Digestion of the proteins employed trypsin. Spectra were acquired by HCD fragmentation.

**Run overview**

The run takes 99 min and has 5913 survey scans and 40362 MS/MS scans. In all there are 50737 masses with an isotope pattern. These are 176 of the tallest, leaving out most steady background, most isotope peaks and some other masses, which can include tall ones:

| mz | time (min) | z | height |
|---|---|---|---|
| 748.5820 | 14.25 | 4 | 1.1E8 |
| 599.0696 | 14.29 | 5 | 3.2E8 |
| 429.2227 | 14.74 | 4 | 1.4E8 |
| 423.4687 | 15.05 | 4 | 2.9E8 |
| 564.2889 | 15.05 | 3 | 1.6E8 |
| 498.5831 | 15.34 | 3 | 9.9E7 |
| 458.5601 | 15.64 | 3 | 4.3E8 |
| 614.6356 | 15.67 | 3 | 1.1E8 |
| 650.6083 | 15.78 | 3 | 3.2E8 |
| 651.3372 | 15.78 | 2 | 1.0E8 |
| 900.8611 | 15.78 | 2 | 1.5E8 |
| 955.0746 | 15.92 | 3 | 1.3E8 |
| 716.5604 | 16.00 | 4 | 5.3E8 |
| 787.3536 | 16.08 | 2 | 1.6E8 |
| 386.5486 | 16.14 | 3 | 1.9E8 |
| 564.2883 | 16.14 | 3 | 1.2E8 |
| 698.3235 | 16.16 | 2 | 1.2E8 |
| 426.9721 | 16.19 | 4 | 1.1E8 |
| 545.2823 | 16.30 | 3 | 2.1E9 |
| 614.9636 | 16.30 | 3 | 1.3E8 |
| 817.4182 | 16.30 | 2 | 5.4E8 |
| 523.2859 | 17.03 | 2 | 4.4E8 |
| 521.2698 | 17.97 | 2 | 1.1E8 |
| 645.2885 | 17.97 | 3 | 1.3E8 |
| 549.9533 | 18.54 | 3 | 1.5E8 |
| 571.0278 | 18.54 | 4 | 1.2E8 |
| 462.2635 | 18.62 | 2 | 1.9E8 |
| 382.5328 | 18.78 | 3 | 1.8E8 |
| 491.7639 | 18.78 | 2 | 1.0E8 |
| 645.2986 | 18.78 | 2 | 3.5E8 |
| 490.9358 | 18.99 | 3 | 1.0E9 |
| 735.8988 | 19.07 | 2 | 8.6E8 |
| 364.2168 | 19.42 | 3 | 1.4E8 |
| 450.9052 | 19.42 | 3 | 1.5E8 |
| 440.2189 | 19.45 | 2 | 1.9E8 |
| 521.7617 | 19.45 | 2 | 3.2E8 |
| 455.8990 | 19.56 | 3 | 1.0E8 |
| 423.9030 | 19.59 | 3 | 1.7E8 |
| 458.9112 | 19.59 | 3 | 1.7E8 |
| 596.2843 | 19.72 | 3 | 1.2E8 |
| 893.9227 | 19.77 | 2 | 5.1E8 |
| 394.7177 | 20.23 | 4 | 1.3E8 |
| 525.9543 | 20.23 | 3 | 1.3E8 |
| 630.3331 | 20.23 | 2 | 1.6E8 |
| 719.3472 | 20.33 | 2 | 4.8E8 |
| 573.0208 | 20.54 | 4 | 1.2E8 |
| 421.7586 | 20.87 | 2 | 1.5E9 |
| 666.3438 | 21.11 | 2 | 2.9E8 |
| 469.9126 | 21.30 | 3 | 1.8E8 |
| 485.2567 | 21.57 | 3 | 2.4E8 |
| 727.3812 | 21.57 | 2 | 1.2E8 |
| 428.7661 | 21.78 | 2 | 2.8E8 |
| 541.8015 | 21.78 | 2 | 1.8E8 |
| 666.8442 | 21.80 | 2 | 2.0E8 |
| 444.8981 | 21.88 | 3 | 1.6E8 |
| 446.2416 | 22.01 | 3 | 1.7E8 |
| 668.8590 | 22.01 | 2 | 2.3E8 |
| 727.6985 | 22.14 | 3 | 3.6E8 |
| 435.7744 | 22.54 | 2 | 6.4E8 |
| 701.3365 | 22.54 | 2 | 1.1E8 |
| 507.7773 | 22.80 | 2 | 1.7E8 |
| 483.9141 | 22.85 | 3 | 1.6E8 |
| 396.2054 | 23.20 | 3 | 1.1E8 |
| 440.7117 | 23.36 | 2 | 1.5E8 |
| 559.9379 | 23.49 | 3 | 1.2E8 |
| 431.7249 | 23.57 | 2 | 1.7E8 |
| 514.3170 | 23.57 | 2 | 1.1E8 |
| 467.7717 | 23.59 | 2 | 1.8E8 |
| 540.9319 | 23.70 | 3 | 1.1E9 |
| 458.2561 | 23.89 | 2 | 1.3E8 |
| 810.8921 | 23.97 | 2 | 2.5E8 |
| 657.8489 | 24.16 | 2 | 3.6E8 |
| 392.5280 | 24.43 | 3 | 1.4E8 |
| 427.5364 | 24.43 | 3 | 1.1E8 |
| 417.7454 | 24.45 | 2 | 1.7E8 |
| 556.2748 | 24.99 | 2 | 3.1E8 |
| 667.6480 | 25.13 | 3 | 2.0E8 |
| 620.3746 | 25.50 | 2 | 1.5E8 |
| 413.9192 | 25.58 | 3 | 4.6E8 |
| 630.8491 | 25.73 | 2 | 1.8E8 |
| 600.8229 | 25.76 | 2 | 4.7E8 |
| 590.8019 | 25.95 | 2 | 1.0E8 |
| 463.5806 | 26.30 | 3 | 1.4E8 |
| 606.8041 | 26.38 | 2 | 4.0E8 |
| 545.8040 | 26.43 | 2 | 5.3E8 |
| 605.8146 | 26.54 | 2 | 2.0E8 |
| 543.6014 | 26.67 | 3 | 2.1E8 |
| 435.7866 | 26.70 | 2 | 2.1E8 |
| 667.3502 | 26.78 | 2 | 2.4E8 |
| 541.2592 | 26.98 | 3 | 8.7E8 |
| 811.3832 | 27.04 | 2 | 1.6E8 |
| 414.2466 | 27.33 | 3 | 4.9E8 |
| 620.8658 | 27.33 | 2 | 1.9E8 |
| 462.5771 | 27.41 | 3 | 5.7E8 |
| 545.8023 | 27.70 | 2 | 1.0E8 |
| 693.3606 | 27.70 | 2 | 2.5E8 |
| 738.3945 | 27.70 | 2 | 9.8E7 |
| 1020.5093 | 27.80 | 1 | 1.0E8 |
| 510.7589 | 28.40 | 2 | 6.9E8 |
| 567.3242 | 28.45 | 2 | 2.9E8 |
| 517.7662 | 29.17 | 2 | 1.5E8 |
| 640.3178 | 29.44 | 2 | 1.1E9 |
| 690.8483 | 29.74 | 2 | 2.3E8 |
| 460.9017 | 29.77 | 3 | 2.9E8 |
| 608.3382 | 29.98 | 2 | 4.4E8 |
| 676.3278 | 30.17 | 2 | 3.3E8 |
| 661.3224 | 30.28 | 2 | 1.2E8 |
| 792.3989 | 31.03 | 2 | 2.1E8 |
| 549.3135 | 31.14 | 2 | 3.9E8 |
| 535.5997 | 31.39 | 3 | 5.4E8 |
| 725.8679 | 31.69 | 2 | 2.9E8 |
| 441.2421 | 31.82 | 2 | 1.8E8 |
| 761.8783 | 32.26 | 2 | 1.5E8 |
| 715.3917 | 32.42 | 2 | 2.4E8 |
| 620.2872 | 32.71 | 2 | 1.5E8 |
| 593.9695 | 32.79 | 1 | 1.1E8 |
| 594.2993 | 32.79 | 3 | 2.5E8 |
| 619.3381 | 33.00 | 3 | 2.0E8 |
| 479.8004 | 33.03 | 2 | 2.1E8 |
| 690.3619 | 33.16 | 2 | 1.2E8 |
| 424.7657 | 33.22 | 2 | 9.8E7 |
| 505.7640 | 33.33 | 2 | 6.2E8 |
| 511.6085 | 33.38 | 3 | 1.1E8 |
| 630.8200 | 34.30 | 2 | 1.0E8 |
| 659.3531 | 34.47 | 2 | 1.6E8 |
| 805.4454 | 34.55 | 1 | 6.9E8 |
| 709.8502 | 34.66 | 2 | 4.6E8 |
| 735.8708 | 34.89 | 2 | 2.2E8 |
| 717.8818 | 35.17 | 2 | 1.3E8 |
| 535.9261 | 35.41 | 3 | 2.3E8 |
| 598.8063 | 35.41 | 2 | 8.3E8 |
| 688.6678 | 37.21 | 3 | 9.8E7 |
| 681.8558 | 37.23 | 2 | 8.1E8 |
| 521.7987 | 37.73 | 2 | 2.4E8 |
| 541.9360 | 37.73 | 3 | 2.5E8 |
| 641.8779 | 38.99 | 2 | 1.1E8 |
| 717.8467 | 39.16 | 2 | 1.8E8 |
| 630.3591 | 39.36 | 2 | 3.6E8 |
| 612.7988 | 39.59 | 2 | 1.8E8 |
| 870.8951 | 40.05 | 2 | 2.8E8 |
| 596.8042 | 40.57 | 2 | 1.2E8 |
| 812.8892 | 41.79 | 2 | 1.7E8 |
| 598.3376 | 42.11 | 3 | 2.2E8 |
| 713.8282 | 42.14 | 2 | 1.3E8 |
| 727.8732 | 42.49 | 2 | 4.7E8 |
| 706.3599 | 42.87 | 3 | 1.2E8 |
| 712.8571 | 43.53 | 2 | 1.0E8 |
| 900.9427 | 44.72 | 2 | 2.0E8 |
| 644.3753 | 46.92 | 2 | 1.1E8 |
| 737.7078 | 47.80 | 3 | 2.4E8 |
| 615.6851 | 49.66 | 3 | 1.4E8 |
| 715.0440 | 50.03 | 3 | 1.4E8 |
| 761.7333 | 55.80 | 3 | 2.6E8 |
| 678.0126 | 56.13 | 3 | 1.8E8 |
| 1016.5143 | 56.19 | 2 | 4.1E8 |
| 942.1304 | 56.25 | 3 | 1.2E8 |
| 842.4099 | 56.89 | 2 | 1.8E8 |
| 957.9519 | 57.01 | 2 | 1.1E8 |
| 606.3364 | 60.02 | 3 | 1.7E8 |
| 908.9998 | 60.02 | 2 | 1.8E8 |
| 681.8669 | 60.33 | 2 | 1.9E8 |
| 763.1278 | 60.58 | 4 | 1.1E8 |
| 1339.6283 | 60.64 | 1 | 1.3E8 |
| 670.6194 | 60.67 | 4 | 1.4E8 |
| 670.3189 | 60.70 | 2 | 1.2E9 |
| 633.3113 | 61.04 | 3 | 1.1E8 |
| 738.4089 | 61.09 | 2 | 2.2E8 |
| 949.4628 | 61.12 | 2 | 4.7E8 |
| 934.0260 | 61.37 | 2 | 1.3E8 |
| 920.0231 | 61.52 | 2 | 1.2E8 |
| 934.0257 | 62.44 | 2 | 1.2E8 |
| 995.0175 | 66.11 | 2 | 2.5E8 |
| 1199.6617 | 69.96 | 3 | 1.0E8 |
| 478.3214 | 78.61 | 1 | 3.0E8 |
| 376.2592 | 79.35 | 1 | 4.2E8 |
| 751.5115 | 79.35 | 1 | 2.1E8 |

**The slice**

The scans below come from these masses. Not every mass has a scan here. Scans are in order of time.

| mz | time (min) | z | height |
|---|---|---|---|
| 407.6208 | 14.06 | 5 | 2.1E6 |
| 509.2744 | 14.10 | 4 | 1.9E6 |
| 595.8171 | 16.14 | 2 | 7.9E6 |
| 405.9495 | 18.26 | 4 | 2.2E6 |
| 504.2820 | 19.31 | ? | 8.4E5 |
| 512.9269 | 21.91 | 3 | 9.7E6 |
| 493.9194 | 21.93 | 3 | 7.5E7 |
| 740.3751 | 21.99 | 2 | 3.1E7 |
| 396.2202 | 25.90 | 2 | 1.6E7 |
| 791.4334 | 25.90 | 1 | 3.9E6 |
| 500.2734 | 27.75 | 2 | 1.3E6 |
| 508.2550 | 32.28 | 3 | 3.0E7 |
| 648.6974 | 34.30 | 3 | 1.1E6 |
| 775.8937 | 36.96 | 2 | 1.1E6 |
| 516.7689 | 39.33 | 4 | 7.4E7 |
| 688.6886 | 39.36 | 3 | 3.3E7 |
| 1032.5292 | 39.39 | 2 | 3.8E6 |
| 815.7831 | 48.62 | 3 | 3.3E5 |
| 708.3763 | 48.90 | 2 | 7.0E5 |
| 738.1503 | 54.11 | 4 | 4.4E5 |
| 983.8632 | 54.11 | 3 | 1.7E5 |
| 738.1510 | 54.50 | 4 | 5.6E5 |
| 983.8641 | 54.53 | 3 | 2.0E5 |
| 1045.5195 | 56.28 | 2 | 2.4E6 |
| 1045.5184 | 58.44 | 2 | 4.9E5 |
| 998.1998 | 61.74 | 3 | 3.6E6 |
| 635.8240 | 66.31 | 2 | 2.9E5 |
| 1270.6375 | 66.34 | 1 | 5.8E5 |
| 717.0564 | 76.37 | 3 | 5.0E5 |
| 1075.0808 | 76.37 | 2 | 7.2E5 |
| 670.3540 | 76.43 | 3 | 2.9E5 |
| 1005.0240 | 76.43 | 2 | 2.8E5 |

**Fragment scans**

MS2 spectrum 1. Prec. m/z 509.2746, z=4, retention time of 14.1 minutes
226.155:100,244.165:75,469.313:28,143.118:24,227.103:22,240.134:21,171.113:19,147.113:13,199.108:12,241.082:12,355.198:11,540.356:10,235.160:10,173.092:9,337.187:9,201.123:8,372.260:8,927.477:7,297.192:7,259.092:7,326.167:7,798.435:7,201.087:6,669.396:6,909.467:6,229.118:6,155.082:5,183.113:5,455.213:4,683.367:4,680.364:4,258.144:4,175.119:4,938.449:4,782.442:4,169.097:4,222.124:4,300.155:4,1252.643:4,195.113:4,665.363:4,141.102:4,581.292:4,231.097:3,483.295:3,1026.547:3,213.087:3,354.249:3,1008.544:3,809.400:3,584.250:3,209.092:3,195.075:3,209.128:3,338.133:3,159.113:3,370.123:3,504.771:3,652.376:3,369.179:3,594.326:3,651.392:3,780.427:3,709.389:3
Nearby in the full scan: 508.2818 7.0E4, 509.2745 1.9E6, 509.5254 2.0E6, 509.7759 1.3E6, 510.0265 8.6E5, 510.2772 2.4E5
Candidates, best first:
- VAEKPKEPEVEEEAPKPK (confident)
Ion assignments: y1+ at 147.113; y2+ at 244.165; y3+ at 372.260; y4+ at 469.313; y4++ at 235.160; y5+ at 540.356; y6+ at 669.396; y7+ at 798.435; y8+ at 927.477; y9+ at 1026.547; y11+ at 1252.643; b2+ at 171.113; b3+ at 300.155; b7+ at 782.442; b9+ at 1008.544; b9++ at 504.771; y2-H2O+ at 226.155; y3-H2O+ at 354.249; y7-H2O+ at 780.427; y8-H2O+ at 909.467; a2+ at 143.118; AP-CO internal at 141.102; AP internal at 169.097; AE-CO internal at 173.092; EP-CO internal at 199.108; AE internal at 201.087; EV-CO internal at 201.123; EP-H2O internal at 209.092; EP internal at 227.103; EV internal at 229.118; EE-CO internal at 231.097; EK-H2O internal at 240.134; EE-H2O internal at 241.082; EK internal at 258.144; EE internal at 259.092; APK internal at 297.192; EKP-H2O internal at 337.187; EKP internal at 355.198; EPEV internal at 455.213; EKPK internal at 483.295; PKEPE internal at 581.292; PKEPEV internal at 680.364

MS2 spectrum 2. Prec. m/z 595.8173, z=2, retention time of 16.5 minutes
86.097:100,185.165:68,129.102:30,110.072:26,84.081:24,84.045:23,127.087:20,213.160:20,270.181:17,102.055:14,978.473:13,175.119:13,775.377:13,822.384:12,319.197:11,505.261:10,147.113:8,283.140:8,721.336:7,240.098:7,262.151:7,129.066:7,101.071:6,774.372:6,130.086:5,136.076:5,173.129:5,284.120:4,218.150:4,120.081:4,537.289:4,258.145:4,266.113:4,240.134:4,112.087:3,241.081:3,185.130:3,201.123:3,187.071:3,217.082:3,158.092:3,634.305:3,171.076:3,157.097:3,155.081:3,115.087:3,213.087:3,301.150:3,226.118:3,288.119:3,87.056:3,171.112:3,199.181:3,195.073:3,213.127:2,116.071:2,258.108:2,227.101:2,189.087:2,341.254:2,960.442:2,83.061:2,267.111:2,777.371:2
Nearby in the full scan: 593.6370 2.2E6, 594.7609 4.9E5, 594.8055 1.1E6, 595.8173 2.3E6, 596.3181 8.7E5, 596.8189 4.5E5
Candidates, best first:
- VIGVTSEGETAK (confident)
Ion assignments: y1+ at 147.113; y2+ at 218.150; y3+ at 319.197; y5+ at 505.261; y6+ at 634.305; y7+ at 721.336; y8+ at 822.384; y10+ at 978.473; b2+ at 213.160; b3+ at 270.181; y1-H2O+ at 129.102; y1-NH3+ at 130.086; y2-NH3+ at 201.123; a2+ at 185.165; GV internal at 157.097; TS-H2O internal at 171.076; IG internal at 171.112; EG internal at 187.071; TS internal at 189.087; SE internal at 217.082; GVT-H2O internal at 240.134; GVT internal at 258.145; GET internal at 288.119; immonium E-H2O at 84.045; immonium K-NH3 at 84.081; immonium L/I at 86.097; immonium E at 102.055

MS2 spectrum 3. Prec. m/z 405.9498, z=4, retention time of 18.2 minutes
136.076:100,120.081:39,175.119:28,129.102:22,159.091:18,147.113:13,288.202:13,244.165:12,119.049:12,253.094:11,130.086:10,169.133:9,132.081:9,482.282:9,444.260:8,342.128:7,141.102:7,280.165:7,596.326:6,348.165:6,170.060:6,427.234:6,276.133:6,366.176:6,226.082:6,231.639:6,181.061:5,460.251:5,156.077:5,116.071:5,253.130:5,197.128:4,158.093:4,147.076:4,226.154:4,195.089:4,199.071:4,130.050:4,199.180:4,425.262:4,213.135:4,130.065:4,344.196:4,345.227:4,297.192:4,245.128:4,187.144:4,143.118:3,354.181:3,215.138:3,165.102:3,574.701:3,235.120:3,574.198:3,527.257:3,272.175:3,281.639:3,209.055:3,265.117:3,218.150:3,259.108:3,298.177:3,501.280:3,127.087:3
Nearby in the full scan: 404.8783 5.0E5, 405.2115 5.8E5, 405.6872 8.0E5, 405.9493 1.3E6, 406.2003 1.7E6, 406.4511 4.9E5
Candidates, best first:
- FQTLYENENGHIR (confident)
Ion assignments: y1+ at 175.119; y2+ at 288.202; y3+ at 425.262; y3++ at 213.135; y4+ at 482.282; y5+ at 596.326; b2+ at 276.133; y1-NH3+ at 158.093; y6-H2O++ at 354.181; b2-NH3+ at 259.108; TL-CO internal at 187.144; GH internal at 195.089; TL-H2O internal at 197.128; TL internal at 215.138; immonium F at 120.081; immonium Y at 136.076

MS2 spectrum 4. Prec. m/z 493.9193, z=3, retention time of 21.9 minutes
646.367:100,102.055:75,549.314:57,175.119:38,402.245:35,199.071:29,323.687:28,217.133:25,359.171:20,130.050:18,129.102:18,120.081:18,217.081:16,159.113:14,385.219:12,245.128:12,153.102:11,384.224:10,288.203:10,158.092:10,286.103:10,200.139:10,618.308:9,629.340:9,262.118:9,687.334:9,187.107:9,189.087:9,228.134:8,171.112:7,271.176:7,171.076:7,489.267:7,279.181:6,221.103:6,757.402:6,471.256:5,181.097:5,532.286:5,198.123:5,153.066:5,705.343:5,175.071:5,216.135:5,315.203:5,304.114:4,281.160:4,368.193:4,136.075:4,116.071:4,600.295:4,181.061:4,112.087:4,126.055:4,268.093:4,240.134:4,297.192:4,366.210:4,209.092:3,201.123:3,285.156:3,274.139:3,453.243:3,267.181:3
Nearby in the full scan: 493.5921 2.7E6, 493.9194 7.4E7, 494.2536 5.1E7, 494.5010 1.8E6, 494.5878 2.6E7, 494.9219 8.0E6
Candidates, best first:
- KSVSSESEPFNLR (confident)
Ion assignments: y1+ at 175.119; y2+ at 288.203; y3+ at 402.245; y4+ at 549.314; y5+ at 646.367; y5++ at 323.687; b2+ at 216.135; b3+ at 315.203; b5+ at 489.267; b6+ at 618.308; b7+ at 705.343; y1-NH3+ at 158.092; y2-NH3+ at 271.176; y3-NH3+ at 385.219; y4-NH3+ at 532.286; y5-NH3+ at 629.340; y6-H2O+ at 757.402; b2-H2O+ at 198.123; b3-H2O+ at 297.192; b4-H2O+ at 384.224; b5-H2O+ at 471.256; b6-H2O+ at 600.295; b7-H2O+ at 687.334; SV-CO internal at 159.113; SS internal at 175.071; SV internal at 187.107; SE-CO internal at 189.087; SE-H2O internal at 199.071; NL-CO internal at 200.139; SE internal at 217.081; PF-CO internal at 217.133; NL internal at 228.134; PF internal at 245.128; FN internal at 262.118; SVS internal at 274.139; SSE-H2O internal at 286.103; SSE internal at 304.114; PFN internal at 359.171; immonium E at 102.055; immonium R-NH3 at 112.087; immonium F at 120.081

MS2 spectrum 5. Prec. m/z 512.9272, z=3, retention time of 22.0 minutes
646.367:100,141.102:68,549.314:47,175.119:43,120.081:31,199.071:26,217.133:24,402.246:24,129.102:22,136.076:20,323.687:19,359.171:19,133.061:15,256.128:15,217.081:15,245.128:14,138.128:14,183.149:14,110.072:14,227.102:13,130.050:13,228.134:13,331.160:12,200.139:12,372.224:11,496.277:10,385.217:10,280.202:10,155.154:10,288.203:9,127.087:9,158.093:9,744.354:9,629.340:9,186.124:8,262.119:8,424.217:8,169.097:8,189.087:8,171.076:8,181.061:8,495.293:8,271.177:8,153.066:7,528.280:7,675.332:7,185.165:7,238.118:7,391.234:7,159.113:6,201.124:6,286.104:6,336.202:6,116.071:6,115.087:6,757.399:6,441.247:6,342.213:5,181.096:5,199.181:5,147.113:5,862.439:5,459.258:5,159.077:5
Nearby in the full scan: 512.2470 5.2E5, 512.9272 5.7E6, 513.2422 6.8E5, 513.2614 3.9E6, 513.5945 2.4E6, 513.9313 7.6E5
Against scan 4, the neutral mass is about 57.02 Da heavier. Shared peaks include that scan's y1+, y2+, y3+, y4+, y5+ and y5++. Shifted by that mass: scan 4's b3+ to 372.224, b6+ to 675.332.
Candidates, best first:
- [Carbamidomethyl]-KSVSSESEPFNLR (leaning)
- K[Carbamidomethyl]SVSSESEPFNLR (doubtful)
Localization is not certain.
Ion assignments (first sequence): y1+ at 175.119; y2+ at 288.203; y3+ at 402.246; y4+ at 549.314; y5+ at 646.367; y5++ at 323.687; y7+ at 862.439; b1+ at 186.124; b3+ at 372.224; b4+ at 459.258; b6+ at 675.332; y1-NH3+ at 158.093; y2-NH3+ at 271.177; y3-NH3+ at 385.217; y5-NH3+ at 629.340; y6-H2O+ at 757.399; b2-NH3+ at 256.128; b4-H2O+ at 441.247; b5-H2O+ at 528.280; b7-H2O+ at 744.354; SE-CO internal at 189.087; SE-H2O internal at 199.071; NL-CO internal at 200.139; SE internal at 217.081; PF-CO internal at 217.133; EP internal at 227.102; NL internal at 228.134; PF internal at 245.128; FN internal at 262.119; PFN internal at 359.171; immonium F at 120.081

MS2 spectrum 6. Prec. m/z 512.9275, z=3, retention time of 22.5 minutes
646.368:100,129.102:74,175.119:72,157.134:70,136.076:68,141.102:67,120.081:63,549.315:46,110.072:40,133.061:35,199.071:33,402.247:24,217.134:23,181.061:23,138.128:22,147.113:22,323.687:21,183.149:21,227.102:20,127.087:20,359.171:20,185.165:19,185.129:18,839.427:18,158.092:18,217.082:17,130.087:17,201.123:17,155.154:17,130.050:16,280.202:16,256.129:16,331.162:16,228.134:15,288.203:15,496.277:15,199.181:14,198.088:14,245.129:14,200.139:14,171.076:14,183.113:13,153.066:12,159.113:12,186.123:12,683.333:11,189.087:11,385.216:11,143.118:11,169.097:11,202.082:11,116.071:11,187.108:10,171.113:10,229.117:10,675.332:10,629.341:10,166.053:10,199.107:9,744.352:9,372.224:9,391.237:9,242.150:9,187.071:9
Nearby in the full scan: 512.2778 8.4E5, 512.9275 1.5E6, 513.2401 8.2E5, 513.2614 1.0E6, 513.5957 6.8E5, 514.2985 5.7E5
Against scan 4, this peptide measures about 57.02 Da heavier. Shared peaks include that scan's y1+, y2+, y3+, y4+, y5+ and y5++. Moved by the same mass: scan 4's b3+ to 372.224, b6+ to 675.332.
Candidates, best first:
- [Carbamidomethyl]-KSVSSESEPFNLR (tentative)
- K[Carbamidomethyl]SVSSESEPFNLR (doubtful)
Localization is not certain.
Ion assignments (first sequence): y1+ at 175.119; y2+ at 288.203; y3+ at 402.247; y4+ at 549.315; y5+ at 646.368; y5++ at 323.687; b1+ at 186.123; b3+ at 372.224; b6+ at 675.332; y1-NH3+ at 158.092; y3-NH3+ at 385.216; y5-NH3+ at 629.341; b2-NH3+ at 256.129; b7-H2O+ at 744.352; PFN internal at 359.171; immonium F at 120.081

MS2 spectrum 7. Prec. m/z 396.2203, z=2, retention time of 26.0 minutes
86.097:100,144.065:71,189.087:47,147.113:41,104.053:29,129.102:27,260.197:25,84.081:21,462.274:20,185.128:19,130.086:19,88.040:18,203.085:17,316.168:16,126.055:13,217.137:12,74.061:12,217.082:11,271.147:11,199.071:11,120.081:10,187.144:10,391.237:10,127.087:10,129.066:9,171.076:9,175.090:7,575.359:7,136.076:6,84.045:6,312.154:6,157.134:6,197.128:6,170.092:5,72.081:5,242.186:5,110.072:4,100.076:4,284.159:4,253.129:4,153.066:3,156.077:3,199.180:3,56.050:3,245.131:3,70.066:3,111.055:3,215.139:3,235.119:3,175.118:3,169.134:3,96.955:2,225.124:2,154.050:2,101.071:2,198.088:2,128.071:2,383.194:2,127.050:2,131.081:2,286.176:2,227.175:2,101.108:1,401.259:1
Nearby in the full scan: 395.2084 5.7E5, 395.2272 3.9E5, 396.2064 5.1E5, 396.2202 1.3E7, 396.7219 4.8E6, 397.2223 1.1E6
Candidates, best first:
- DTLAMIK (confident)
Ion assignments: y1+ at 147.113; y2+ at 260.197; y3+ at 391.237; y4+ at 462.274; y5+ at 575.359; b2+ at 217.082; y1-H2O+ at 129.102; y1-NH3+ at 130.086; y2-H2O+ at 242.186; b2-H2O+ at 199.071; b3-H2O+ at 312.154; b4-H2O+ at 383.194; a1+ at 88.040; a2+ at 189.087; LA-CO internal at 157.134; AM-CO internal at 175.090; LA internal at 185.128; TL-CO internal at 187.144; TL-H2O internal at 197.128; AM internal at 203.085; TL internal at 215.139; MI-CO internal at 217.137; MI internal at 245.131; TLA internal at 286.176; LAM internal at 316.168; immonium T at 74.061; immonium K-NH3 at 84.081; immonium L/I at 86.097; immonium K at 101.108; immonium M at 104.053

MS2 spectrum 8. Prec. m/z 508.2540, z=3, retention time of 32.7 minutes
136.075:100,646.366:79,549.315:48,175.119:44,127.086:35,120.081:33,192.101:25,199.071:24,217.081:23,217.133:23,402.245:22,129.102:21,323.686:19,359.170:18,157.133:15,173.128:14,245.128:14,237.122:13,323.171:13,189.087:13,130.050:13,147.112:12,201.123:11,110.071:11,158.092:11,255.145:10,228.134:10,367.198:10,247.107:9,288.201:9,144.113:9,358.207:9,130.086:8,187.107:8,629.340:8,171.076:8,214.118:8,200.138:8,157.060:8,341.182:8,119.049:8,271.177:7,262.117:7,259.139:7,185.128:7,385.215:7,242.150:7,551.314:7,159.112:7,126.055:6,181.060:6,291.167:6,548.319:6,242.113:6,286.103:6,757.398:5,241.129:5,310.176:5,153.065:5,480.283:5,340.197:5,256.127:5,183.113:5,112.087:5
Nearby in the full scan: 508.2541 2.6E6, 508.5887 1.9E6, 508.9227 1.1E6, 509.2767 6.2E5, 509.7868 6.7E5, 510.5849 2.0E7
Relative to scan 4, this peptide measures about 43.00 Da heavier. Shared peaks include scan 4's y1+, y2+, y3+, y4+, y5+ and y5++. Moved by the same mass: scan 4's b2+ to 259.139, b3+ to 358.207.
Candidates, best first:
- [Carbamyl]-KSVSSESEPFNLR (tentative)
- K[Carbamyl]SVSSESEPFNLR (doubtful)
Localization is not certain.
Ion assignments (first sequence): y1+ at 175.119; y2+ at 288.201; y3+ at 402.245; y4+ at 549.315; y5+ at 646.366; y5++ at 323.686; b2+ at 259.139; b3+ at 358.207; y1-NH3+ at 158.092; y2-NH3+ at 271.177; y3-NH3+ at 385.215; y5-NH3+ at 629.340; y6-H2O+ at 757.398; b2-H2O+ at 241.129; b2-NH3+ at 242.113; b3-H2O+ at 340.197; b3-NH3+ at 341.182; b4-H2O++ at 214.118; a1+ at 144.113; PFN internal at 359.170; immonium R-NH3 at 112.087; immonium F at 120.081

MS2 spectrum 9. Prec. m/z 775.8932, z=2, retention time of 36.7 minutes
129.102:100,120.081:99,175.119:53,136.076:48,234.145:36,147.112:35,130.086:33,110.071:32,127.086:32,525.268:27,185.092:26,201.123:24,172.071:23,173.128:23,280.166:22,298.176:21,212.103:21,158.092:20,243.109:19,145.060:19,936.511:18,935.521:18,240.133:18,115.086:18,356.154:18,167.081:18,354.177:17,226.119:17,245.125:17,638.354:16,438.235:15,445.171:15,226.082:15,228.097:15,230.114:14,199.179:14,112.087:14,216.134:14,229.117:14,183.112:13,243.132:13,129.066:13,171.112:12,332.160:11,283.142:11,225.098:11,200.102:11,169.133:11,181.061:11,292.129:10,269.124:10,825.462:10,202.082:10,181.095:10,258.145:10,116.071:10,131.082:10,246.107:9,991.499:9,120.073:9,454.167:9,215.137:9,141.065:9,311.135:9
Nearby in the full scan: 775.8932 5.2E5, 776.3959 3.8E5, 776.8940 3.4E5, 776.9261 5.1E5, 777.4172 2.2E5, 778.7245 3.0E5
Candidates, best first:
- SGTQNQPSLLSGFSK (confident)
Ion assignments: y1+ at 147.112; y2+ at 234.145; y4+ at 438.235; y5+ at 525.268; y6+ at 638.354; y9+ at 935.521; b2+ at 145.060; b3+ at 246.107; y1-H2O+ at 129.102; y1-NH3+ at 130.086; y2-H2O+ at 216.134; b3-H2O+ at 228.097; b4-H2O+ at 356.154; LSG-H2O internal at 240.133; LSG internal at 258.145; PSL-H2O internal at 280.166; SGF internal at 292.129; PSL internal at 298.176; immonium F at 120.081

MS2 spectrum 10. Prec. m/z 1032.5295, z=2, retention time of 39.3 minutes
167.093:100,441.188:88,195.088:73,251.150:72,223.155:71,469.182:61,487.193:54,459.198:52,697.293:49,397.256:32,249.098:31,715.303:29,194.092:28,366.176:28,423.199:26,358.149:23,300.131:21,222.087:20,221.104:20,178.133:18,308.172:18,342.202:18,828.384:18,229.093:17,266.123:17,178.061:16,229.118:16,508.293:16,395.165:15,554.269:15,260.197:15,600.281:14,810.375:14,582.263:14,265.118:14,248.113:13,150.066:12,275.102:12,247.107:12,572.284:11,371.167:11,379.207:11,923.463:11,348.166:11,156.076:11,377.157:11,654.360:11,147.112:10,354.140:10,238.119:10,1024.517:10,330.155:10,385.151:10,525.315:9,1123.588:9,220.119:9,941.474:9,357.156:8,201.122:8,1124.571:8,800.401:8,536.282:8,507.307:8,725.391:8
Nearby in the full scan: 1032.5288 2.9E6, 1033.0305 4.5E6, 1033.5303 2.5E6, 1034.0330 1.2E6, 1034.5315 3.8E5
Candidates, best first:
- EYGHIDILVNNAAEQHLK (confident)
Ion assignments: y1+ at 147.112; y2+ at 260.197; y3+ at 397.256; y4+ at 525.315; y5+ at 654.360; y6+ at 725.391; y9+ at 1024.517; y10+ at 1123.588; b4+ at 487.193; b5+ at 600.281; b6+ at 715.303; b7+ at 828.384; b8+ at 941.474; y4-H2O+ at 507.307; y4-NH3+ at 508.293; b2-H2O+ at 275.102; b4-H2O+ at 469.182; b5-H2O+ at 582.263; b6-H2O+ at 697.293; b7-H2O+ at 810.375; b8-H2O+ at 923.463; a2+ at 265.118; a4+ at 459.198; a5+ at 572.284; NNA internal at 300.131; GHI internal at 308.172; IDI internal at 342.202; YGH internal at 358.149; HID internal at 366.176; NNAA internal at 371.167; EQH-H2O internal at 377.157; QHL internal at 379.207; EQH internal at 395.165; GHID internal at 423.199

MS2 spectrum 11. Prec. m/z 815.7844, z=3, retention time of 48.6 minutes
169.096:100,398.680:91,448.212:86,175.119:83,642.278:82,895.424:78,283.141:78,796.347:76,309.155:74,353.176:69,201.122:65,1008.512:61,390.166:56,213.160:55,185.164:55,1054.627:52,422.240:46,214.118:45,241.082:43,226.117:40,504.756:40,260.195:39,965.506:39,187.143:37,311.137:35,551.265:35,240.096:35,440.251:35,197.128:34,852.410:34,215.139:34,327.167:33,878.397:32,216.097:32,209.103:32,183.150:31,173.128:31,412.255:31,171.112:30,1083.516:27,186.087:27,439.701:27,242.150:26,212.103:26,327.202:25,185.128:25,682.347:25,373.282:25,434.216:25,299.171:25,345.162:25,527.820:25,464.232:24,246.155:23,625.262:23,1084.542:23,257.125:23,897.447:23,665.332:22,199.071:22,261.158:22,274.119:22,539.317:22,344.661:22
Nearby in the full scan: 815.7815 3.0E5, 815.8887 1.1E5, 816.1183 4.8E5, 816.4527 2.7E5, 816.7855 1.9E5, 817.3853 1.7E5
Candidates, best first:
- HAAANC[Carbamidomethyl]K[Carbamyl]VLVVANPANTNALILK (tentative)
Ion assignments: y2+ at 260.195; y3+ at 373.282; y3++ at 187.143; y10+ at 1054.627; y10++ at 527.820; b2+ at 209.103; b6+ at 625.262; b7+ at 796.347; b7++ at 398.680; b8+ at 895.424; b8++ at 448.212; b9+ at 1008.512; b9++ at 504.756; b7-NH3++ at 390.166; b8-NH3+ at 878.397; b8-NH3++ at 439.701; AAA internal at 214.118; AAN internal at 257.125; ANP internal at 283.141; NAL internal at 299.171; NALI internal at 412.255

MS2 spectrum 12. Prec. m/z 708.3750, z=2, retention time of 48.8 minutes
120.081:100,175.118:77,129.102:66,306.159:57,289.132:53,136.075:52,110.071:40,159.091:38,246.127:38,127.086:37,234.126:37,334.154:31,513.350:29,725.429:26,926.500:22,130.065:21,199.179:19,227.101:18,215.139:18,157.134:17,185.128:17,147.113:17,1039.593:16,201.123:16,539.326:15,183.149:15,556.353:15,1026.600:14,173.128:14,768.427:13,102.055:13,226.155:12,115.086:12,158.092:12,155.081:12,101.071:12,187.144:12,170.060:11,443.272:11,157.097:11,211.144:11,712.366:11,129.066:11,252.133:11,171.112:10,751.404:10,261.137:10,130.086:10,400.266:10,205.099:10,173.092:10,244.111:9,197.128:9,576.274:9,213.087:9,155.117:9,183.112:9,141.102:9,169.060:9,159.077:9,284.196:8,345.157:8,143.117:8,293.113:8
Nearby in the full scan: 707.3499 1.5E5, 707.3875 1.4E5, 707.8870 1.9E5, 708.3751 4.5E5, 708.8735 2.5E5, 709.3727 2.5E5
Candidates, best first:
- [Carbamyl]-WFISNPDLPKR (leaning)
- WFISNPDLPK[Carbamyl]R (doubtful)
Localization is not certain.
Ion assignments (first sequence): y1+ at 175.118; y3+ at 400.266; y4+ at 513.350; y6+ at 725.429; y8+ at 926.500; y9+ at 1039.593; y1-NH3+ at 158.092; immonium F at 120.081; immonium W at 159.091

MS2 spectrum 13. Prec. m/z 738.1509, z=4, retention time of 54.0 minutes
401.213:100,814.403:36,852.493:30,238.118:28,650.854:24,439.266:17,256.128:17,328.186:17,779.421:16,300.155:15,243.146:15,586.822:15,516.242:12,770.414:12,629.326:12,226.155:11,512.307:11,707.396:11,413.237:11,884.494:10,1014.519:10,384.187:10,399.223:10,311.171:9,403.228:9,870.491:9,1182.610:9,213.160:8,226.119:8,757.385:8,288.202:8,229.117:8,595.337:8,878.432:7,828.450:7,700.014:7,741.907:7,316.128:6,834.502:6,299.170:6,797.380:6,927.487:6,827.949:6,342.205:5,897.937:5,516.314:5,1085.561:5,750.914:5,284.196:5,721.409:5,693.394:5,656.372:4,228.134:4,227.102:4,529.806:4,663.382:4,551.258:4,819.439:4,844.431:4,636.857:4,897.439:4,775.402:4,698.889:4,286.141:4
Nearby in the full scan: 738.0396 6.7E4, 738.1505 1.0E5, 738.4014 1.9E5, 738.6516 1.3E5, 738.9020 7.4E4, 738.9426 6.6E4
Candidates, best first:
- KPGPDIILSHNQLSGPIPASLGQIDPER (confident)
Ion assignments: y3+ at 401.213; y4+ at 516.242; y5+ at 629.326; y6+ at 757.385; y7+ at 814.403; y8+ at 927.487; y9+ at 1014.519; y10+ at 1085.561; y11+ at 1182.610; b2+ at 226.155; b8+ at 834.502; b10++ at 529.806; b11++ at 586.822; b12++ at 650.854; b13++ at 707.396; b14++ at 750.914; b15++ at 779.421; b16++ at 827.949; b17++ at 884.494; y3-NH3+ at 384.187; y7-NH3+ at 797.380; b13-NH3++ at 698.889; b14-H2O++ at 741.907; b15-H2O++ at 770.414; b16-NH3++ at 819.439; PE internal at 227.102; DI internal at 229.117; PAS-H2O internal at 238.118; PAS internal at 256.128; LGQ internal at 299.170; b16++ M+1 at 828.450

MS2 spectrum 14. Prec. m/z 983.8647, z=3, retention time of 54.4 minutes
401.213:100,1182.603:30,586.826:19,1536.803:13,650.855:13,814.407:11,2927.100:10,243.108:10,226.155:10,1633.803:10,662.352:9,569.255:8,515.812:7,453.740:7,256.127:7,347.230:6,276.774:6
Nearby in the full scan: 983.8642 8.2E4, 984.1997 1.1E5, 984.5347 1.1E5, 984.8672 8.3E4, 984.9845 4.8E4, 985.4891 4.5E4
Same neutral mass as scan 13, in a different charge state and at about the same time. Shared peaks include that scan's b2+, b11++, b12++, y3+, y7+ and y11+.
Candidates, best first:
- KPGPDIILSHNQLSGPIPASLGQIDPER (fairly confident)
Ion assignments: y3+ at 401.213; y7+ at 814.407; y11+ at 1182.603; y15+ at 1536.803; b2+ at 226.155; b11++ at 586.826; b12++ at 650.855; NQ internal at 243.108; PAS internal at 256.127

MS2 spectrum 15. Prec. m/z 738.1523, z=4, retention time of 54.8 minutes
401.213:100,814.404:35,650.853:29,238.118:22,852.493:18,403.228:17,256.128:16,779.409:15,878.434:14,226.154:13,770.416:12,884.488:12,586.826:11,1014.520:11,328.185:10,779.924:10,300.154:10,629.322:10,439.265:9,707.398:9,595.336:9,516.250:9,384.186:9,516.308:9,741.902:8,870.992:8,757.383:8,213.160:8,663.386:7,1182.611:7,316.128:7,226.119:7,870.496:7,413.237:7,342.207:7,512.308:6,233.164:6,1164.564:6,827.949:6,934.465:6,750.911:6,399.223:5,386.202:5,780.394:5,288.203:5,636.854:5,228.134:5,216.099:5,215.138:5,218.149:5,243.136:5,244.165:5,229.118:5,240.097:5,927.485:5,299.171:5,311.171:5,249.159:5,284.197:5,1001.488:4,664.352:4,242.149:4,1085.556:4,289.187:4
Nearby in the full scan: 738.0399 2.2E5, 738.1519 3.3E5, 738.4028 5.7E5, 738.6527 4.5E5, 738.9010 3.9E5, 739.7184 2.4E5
Same precursor as scan 13. The peaks in common include scan 13's y3+, y5+, y6+, y7+, y8+, y9+, y10+ and y11+.
Candidates, best first:
- KPGPDIILSHNQLSGPIPASLGQIDPER (confident)
Ion assignments: y3+ at 401.213; y5+ at 629.322; y6+ at 757.383; y7+ at 814.404; y8+ at 927.485; y9+ at 1014.520; y10+ at 1085.556; y11+ at 1182.611; b2+ at 226.154; b11++ at 586.826; b12++ at 650.853; b13++ at 707.398; b14++ at 750.911; b16++ at 827.949; b17++ at 884.488; y3-NH3+ at 384.186; b14-H2O++ at 741.902; b15-H2O++ at 770.416; DI internal at 229.118; PAS-H2O internal at 238.118; QL internal at 242.149; PAS internal at 256.128; LGQ internal at 299.171; QLSG internal at 386.202

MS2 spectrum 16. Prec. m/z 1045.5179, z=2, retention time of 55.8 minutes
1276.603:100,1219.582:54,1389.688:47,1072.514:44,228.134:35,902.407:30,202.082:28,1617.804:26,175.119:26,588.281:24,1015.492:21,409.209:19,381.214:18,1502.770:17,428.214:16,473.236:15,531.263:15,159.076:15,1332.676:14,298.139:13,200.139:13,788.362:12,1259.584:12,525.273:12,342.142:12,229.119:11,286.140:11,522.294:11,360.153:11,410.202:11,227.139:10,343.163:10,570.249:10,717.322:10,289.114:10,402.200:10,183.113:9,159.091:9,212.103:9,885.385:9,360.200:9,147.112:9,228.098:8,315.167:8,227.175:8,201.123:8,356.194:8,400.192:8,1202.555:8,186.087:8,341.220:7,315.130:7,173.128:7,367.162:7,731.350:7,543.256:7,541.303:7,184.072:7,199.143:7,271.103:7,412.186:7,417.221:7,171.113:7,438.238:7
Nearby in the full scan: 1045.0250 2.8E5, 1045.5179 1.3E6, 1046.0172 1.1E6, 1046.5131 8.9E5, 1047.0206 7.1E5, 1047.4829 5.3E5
Candidates, best first:
- ASSNLDLLGFGINAE[Carbamidomethyl]NNQR (leaning)
Ion assignments: y1+ at 175.119; y3+ at 417.221; y4+ at 531.263; y5+ at 717.322; y6+ at 788.362; y7+ at 902.407; y8+ at 1015.492; y9+ at 1072.514; y10+ at 1219.582; y11+ at 1276.603; y12+ at 1389.688; y13+ at 1502.770; y14+ at 1617.804; b2+ at 159.076; b4+ at 360.153; b5+ at 473.236; y3-NH3+ at 400.192; y7-NH3+ at 885.385; y10-NH3+ at 1202.555; y11-NH3+ at 1259.584; b3-H2O+ at 228.098; b4-H2O+ at 342.142; b6-H2O+ at 570.249; LG internal at 171.113; SN-H2O internal at 184.072; NA internal at 186.087; NL-CO internal at 200.139; LD-CO internal at 201.123; SN internal at 202.082; LL internal at 227.175; NL internal at 228.134; LD internal at 229.119; SSN-H2O internal at 271.103; SSN internal at 289.114; SNL internal at 315.167; NLD internal at 343.163; GINA internal at 356.194; SSNL internal at 402.200

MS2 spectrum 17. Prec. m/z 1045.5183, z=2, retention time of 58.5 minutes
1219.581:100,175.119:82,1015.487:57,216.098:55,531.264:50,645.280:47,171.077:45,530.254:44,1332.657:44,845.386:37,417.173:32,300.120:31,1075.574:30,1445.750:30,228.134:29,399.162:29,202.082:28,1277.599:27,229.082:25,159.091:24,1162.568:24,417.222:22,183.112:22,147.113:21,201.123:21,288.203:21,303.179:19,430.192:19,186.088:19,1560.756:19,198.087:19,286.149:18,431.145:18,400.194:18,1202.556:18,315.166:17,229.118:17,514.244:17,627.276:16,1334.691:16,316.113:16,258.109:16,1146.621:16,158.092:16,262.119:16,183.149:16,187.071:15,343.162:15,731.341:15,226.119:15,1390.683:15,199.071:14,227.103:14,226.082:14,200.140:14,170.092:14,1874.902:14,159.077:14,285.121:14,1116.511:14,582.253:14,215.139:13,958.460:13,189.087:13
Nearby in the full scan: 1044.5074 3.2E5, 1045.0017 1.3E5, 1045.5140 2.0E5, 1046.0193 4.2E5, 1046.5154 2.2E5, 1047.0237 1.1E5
Candidates, best first:
- [Carbamidomethyl]-ASSNLDLLGFGINAENNQR (leaning)
Ion assignments: y1+ at 175.119; y2+ at 303.179; y3+ at 417.222; y4+ at 531.264; y6+ at 731.341; y7+ at 845.386; y8+ at 958.460; y9+ at 1015.487; y10+ at 1162.568; y11+ at 1219.581; y12+ at 1332.657; y13+ at 1445.750; y14+ at 1560.756; y17+ at 1874.902; b2+ at 216.098; b4+ at 417.173; b5+ at 530.254; b6+ at 645.280; y1-NH3+ at 158.092; y2-NH3+ at 286.149; y3-NH3+ at 400.194; y4-NH3+ at 514.244; y11-NH3+ at 1202.556; b2-H2O+ at 198.087; b3-H2O+ at 285.121; b4-H2O+ at 399.162; b6-H2O+ at 627.276; NA internal at 186.088; NL-CO internal at 200.140; LD-CO internal at 201.123; SN internal at 202.082; NL internal at 228.134; LD internal at 229.118; GFG internal at 262.119; SNL internal at 315.166; NLD internal at 343.162; SNLD internal at 430.192

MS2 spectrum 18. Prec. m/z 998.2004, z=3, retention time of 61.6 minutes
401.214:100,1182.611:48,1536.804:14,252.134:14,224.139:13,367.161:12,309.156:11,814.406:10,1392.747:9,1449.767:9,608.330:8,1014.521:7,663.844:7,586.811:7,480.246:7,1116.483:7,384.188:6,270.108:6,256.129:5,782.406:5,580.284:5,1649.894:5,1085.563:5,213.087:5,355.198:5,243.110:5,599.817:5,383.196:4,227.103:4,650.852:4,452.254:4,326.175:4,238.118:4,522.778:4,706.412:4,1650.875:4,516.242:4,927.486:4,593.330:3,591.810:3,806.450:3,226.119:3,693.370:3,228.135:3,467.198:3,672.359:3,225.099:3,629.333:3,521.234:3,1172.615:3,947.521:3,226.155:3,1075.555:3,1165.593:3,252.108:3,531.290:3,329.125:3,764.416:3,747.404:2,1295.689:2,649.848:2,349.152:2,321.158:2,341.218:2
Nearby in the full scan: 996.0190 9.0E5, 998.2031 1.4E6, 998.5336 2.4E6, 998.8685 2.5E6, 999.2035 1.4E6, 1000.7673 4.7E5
Against scan 15, this peptide measures about 43.00 Da heavier. The peaks in common include scan 15's y3+, y5+, y7+, y8+, y9+, y10+ and y11+. Moved by the same mass, divided by the ion's charge: scan 15's b11++ to 608.330, b12++ to 672.359.
Candidates, best first:
- [Carbamyl]-KPGPDIILSHNQLSGPIPASLGQIDPER (leaning)
- K[Carbamyl]PGPDIILSHNQLSGPIPASLGQIDPER (doubtful)
Localization is not certain.
Ion assignments (first sequence): y3+ at 401.214; y4+ at 516.242; y5+ at 629.333; y7+ at 814.406; y8+ at 927.486; y9+ at 1014.521; y10+ at 1085.563; y11+ at 1182.611; y11++ at 591.810; y12+ at 1295.689; y13+ at 1392.747; y14+ at 1449.767; y15+ at 1536.804; y16+ at 1649.894; b6++ at 326.175; b11++ at 608.330; b12++ at 672.359; y3-H2O+ at 383.196; y3-NH3+ at 384.188; y11-NH3+ at 1165.593; b2-NH3+ at 252.134; b3-NH3+ at 309.156; b5-NH3+ at 521.234; b7-NH3+ at 747.404; b9-NH3+ at 947.521; b11-NH3++ at 599.817; b12-NH3++ at 663.844; PD internal at 213.087; SH internal at 225.099; PE internal at 227.103; PAS-H2O internal at 238.118; NQ internal at 243.110; HN internal at 252.108; PAS internal at 256.129; GPD internal at 270.108; LSGP internal at 355.198; PGPD internal at 367.161; SHNQ internal at 467.198; PGPDI internal at 480.246; PGPDII internal at 593.330

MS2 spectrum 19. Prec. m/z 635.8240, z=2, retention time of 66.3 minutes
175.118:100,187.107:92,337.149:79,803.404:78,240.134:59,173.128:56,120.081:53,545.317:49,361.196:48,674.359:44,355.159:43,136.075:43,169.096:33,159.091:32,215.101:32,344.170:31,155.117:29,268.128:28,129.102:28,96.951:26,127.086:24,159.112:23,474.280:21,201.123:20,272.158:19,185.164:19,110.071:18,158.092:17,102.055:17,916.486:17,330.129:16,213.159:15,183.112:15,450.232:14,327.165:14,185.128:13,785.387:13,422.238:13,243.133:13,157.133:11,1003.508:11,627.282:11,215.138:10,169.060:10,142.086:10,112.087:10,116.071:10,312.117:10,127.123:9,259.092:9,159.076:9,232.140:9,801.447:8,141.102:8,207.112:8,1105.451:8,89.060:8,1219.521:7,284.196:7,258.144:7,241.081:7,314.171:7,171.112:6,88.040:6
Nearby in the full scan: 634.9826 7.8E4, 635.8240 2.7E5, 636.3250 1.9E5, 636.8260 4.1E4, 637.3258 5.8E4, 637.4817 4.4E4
Candidates, best first:
- [Gln->pyro-Glu]-QGVSLEEALWR (confident)
Ion assignments: y1+ at 175.118; y2+ at 361.196; y3+ at 474.280; y4+ at 545.317; y5+ at 674.359; y6+ at 803.404; y7+ at 916.486; y8+ at 1003.508; b2+ at 169.060; b3+ at 268.128; b4+ at 355.159; y1-NH3+ at 158.092; y2-NH3+ at 344.170; y6-H2O+ at 785.387; b4-H2O+ at 337.149; b5-H2O+ at 450.232; a3+ at 240.134; a4+ at 327.165; AL-CO internal at 157.133; VS-CO internal at 159.112; VS-H2O internal at 169.096; SL-CO internal at 173.128; SL-H2O internal at 183.112; AL internal at 185.128; VS internal at 187.107; SL internal at 201.123; LE-CO internal at 215.138; EE-H2O internal at 241.081; LE internal at 243.133; EE internal at 259.092; EEA-H2O internal at 312.117; EAL internal at 314.171; EEA internal at 330.129; immonium E at 102.055; immonium R-NH3 at 112.087; immonium W at 159.091

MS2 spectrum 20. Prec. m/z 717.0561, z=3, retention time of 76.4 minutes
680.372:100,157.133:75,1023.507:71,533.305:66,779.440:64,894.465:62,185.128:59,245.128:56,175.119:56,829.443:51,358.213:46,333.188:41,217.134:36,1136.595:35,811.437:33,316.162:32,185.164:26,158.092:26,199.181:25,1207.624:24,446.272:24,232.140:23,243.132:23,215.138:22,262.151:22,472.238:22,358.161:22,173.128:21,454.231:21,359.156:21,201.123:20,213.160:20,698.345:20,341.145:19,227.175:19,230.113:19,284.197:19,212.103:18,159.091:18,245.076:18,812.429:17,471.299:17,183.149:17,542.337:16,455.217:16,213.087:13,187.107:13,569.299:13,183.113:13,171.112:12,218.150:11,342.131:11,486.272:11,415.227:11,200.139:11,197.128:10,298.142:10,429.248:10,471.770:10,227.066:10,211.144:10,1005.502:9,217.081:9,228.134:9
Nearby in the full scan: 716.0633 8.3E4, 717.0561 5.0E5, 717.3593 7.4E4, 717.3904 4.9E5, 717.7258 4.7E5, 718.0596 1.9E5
Candidates, best first:
- QTELPFLLAIEDVFSITGR (confident)
Ion assignments: y1+ at 175.119; y2+ at 232.140; y3+ at 333.188; y4+ at 446.272; y5+ at 533.305; y6+ at 680.372; y7+ at 779.440; y8+ at 894.465; y9+ at 1023.507; y10+ at 1136.595; y11+ at 1207.624; b2+ at 230.113; b3+ at 359.156; b4+ at 472.238; b5+ at 569.299; b7+ at 829.443; y1-NH3+ at 158.092; y3-NH3+ at 316.162; y4-NH3+ at 429.248; y9-H2O+ at 1005.502; b2-H2O+ at 212.103; b2-NH3+ at 213.087; b3-H2O+ at 341.145; b3-NH3+ at 342.131; b4-H2O+ at 454.231; b4-NH3+ at 455.217; b6-H2O+ at 698.345; b7-H2O+ at 811.437; LA-CO internal at 157.133; SI-CO internal at 173.128; SI-H2O internal at 183.113; LP-CO internal at 183.149; LA internal at 185.128; IT-H2O internal at 197.128; LL-CO internal at 199.181; SI internal at 201.123; LP internal at 211.144; IT internal at 215.138; ED-CO internal at 217.081; PF-CO internal at 217.134; ED-H2O internal at 227.066; LL internal at 227.175; EL internal at 243.132; ED internal at 245.076; PF internal at 245.128; IED internal at 358.161; LPF internal at 358.213; LPFL internal at 471.299; PFLLA internal at 542.337

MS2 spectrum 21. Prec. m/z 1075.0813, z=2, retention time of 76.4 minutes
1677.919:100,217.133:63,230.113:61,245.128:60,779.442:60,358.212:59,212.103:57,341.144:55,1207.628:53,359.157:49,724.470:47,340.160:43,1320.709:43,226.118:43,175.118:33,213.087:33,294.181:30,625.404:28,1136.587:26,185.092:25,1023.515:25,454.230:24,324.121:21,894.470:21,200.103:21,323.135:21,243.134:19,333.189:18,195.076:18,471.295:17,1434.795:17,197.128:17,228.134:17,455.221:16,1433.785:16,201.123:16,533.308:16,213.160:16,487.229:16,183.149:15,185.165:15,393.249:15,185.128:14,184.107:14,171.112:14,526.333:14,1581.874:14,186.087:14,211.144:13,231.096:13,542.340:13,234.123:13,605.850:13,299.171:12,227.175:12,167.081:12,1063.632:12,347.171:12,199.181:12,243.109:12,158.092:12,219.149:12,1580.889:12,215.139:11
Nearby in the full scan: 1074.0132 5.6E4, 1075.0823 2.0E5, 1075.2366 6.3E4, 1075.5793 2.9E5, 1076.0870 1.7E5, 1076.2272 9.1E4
Same neutral mass as scan 20, at another charge and at about the same time. Shared peaks include that scan's y1+, y3+, y5+, y7+, y8+, y9+, y10+ and y11+.
Candidates, best first:
- QTELPFLLAIEDVFSITGR (confident)
Ion assignments: y1+ at 175.118; y3+ at 333.189; y5+ at 533.308; y7+ at 779.442; y8+ at 894.470; y9+ at 1023.515; y10+ at 1136.587; y11+ at 1207.628; y12+ at 1320.709; y13+ at 1433.785; y14+ at 1580.889; y15+ at 1677.919; b2+ at 230.113; b3+ at 359.157; y1-NH3+ at 158.092; b2-H2O+ at 212.103; b2-NH3+ at 213.087; b3-H2O+ at 341.144; b4-H2O+ at 454.230; b4-NH3+ at 455.221; LP-CO internal at 183.149; LA internal at 185.128; IT-H2O internal at 197.128; LL-CO internal at 199.181; SI internal at 201.123; LP internal at 211.144; IT internal at 215.139; PF-CO internal at 217.133; LL internal at 227.175; TE internal at 231.096; EL internal at 243.134; PF internal at 245.128; LPF internal at 358.212; LPFL internal at 471.295; y13+ M+1 at 1434.795

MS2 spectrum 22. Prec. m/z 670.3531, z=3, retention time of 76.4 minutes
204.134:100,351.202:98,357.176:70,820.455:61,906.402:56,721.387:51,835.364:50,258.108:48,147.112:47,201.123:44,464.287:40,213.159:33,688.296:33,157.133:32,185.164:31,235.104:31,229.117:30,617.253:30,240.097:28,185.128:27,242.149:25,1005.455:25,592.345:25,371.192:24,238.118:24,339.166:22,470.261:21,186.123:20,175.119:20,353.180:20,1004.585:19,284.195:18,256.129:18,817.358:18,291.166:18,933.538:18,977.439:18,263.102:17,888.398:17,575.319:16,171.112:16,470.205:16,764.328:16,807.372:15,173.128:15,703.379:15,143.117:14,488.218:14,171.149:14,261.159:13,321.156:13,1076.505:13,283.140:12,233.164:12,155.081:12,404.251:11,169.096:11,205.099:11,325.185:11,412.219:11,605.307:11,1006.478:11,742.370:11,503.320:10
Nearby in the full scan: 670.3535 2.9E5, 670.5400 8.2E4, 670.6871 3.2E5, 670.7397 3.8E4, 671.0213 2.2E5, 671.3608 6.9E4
Candidates, best first:
- APGTTMEFAVAIVEQLFGK (confident)
Ion assignments: y1+ at 147.112; y2+ at 204.134; y3+ at 351.202; y4+ at 464.287; y5+ at 592.345; y6+ at 721.387; y7+ at 820.455; y8+ at 933.538; y9+ at 1004.585; b2+ at 169.096; b7+ at 688.296; b8+ at 835.364; b9+ at 906.402; b11+ at 1076.505; y2-H2O+ at 186.123; y5-NH3+ at 575.319; y6-H2O+ at 703.379; b8-H2O+ at 817.358; b9-H2O+ at 888.398; a8+ at 807.372; AV-CO internal at 143.117; PG internal at 155.081; AI-CO internal at 157.133; AV internal at 171.112; AI internal at 185.128; IV-CO internal at 185.164; VE-CO internal at 201.123; FG internal at 205.099; IV internal at 213.159; VE internal at 229.117; LF-CO internal at 233.164; PGT-H2O internal at 238.118; EQ-H2O internal at 240.097; QL internal at 242.149; PGT internal at 256.129; EQ internal at 258.108; LF internal at 261.159; VAI internal at 284.195; VEQ-H2O internal at 339.166; EQL-H2O internal at 353.180; VEQ internal at 357.176; EQL internal at 371.192; IVEQ internal at 470.261; PGTTM internal at 488.218

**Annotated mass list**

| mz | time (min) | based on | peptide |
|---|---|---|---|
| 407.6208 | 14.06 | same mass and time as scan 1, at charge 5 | VAEKPKEPEVEEEAPKPK |
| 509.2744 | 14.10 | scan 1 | VAEKPKEPEVEEEAPKPK |
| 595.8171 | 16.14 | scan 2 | VIGVTSEGETAK |
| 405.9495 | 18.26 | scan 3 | FQTLYENENGHIR |
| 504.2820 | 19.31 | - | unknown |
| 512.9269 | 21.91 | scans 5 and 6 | [Carbamidomethyl]-KSVSSESEPFNLR (site uncertain) |
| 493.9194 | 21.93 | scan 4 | KSVSSESEPFNLR |
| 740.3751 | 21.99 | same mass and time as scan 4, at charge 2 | KSVSSESEPFNLR |
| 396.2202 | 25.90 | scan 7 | DTLAMIK |
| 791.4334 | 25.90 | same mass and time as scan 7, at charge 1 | DTLAMIK |
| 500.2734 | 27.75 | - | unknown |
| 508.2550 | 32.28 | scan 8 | [Carbamyl]-KSVSSESEPFNLR (site uncertain) |
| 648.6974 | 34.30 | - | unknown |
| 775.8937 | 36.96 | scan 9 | SGTQNQPSLLSGFSK |
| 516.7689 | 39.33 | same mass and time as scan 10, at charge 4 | EYGHIDILVNNAAEQHLK |
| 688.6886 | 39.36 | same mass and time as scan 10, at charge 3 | EYGHIDILVNNAAEQHLK |
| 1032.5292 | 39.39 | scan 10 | EYGHIDILVNNAAEQHLK |
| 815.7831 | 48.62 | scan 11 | HAAANC[Carbamidomethyl]K[Carbamyl]VLVVANPANTNALILK (only a guess) |
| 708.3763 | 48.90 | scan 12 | [Carbamyl]-WFISNPDLPKR (uncertain) |
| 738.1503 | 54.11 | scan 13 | KPGPDIILSHNQLSGPIPASLGQIDPER |
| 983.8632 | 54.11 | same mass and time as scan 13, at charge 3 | KPGPDIILSHNQLSGPIPASLGQIDPER |
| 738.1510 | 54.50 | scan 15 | KPGPDIILSHNQLSGPIPASLGQIDPER |
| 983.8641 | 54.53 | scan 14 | KPGPDIILSHNQLSGPIPASLGQIDPER |
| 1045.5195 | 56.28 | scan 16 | ASSNLDLLGFGINAE[Carbamidomethyl]NNQR (uncertain) |
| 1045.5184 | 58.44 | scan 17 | [Carbamidomethyl]-ASSNLDLLGFGINAENNQR (uncertain) |
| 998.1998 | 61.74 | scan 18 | [Carbamyl]-KPGPDIILSHNQLSGPIPASLGQIDPER (site uncertain) |
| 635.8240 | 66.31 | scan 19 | [Gln->pyro-Glu]-QGVSLEEALWR |
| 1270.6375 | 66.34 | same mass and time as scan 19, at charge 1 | [Gln->pyro-Glu]-QGVSLEEALWR |
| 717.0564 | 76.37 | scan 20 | QTELPFLLAIEDVFSITGR |
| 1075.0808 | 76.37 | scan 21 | QTELPFLLAIEDVFSITGR |
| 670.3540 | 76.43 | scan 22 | APGTTMEFAVAIVEQLFGK |
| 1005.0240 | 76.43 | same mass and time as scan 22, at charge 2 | APGTTMEFAVAIVEQLFGK |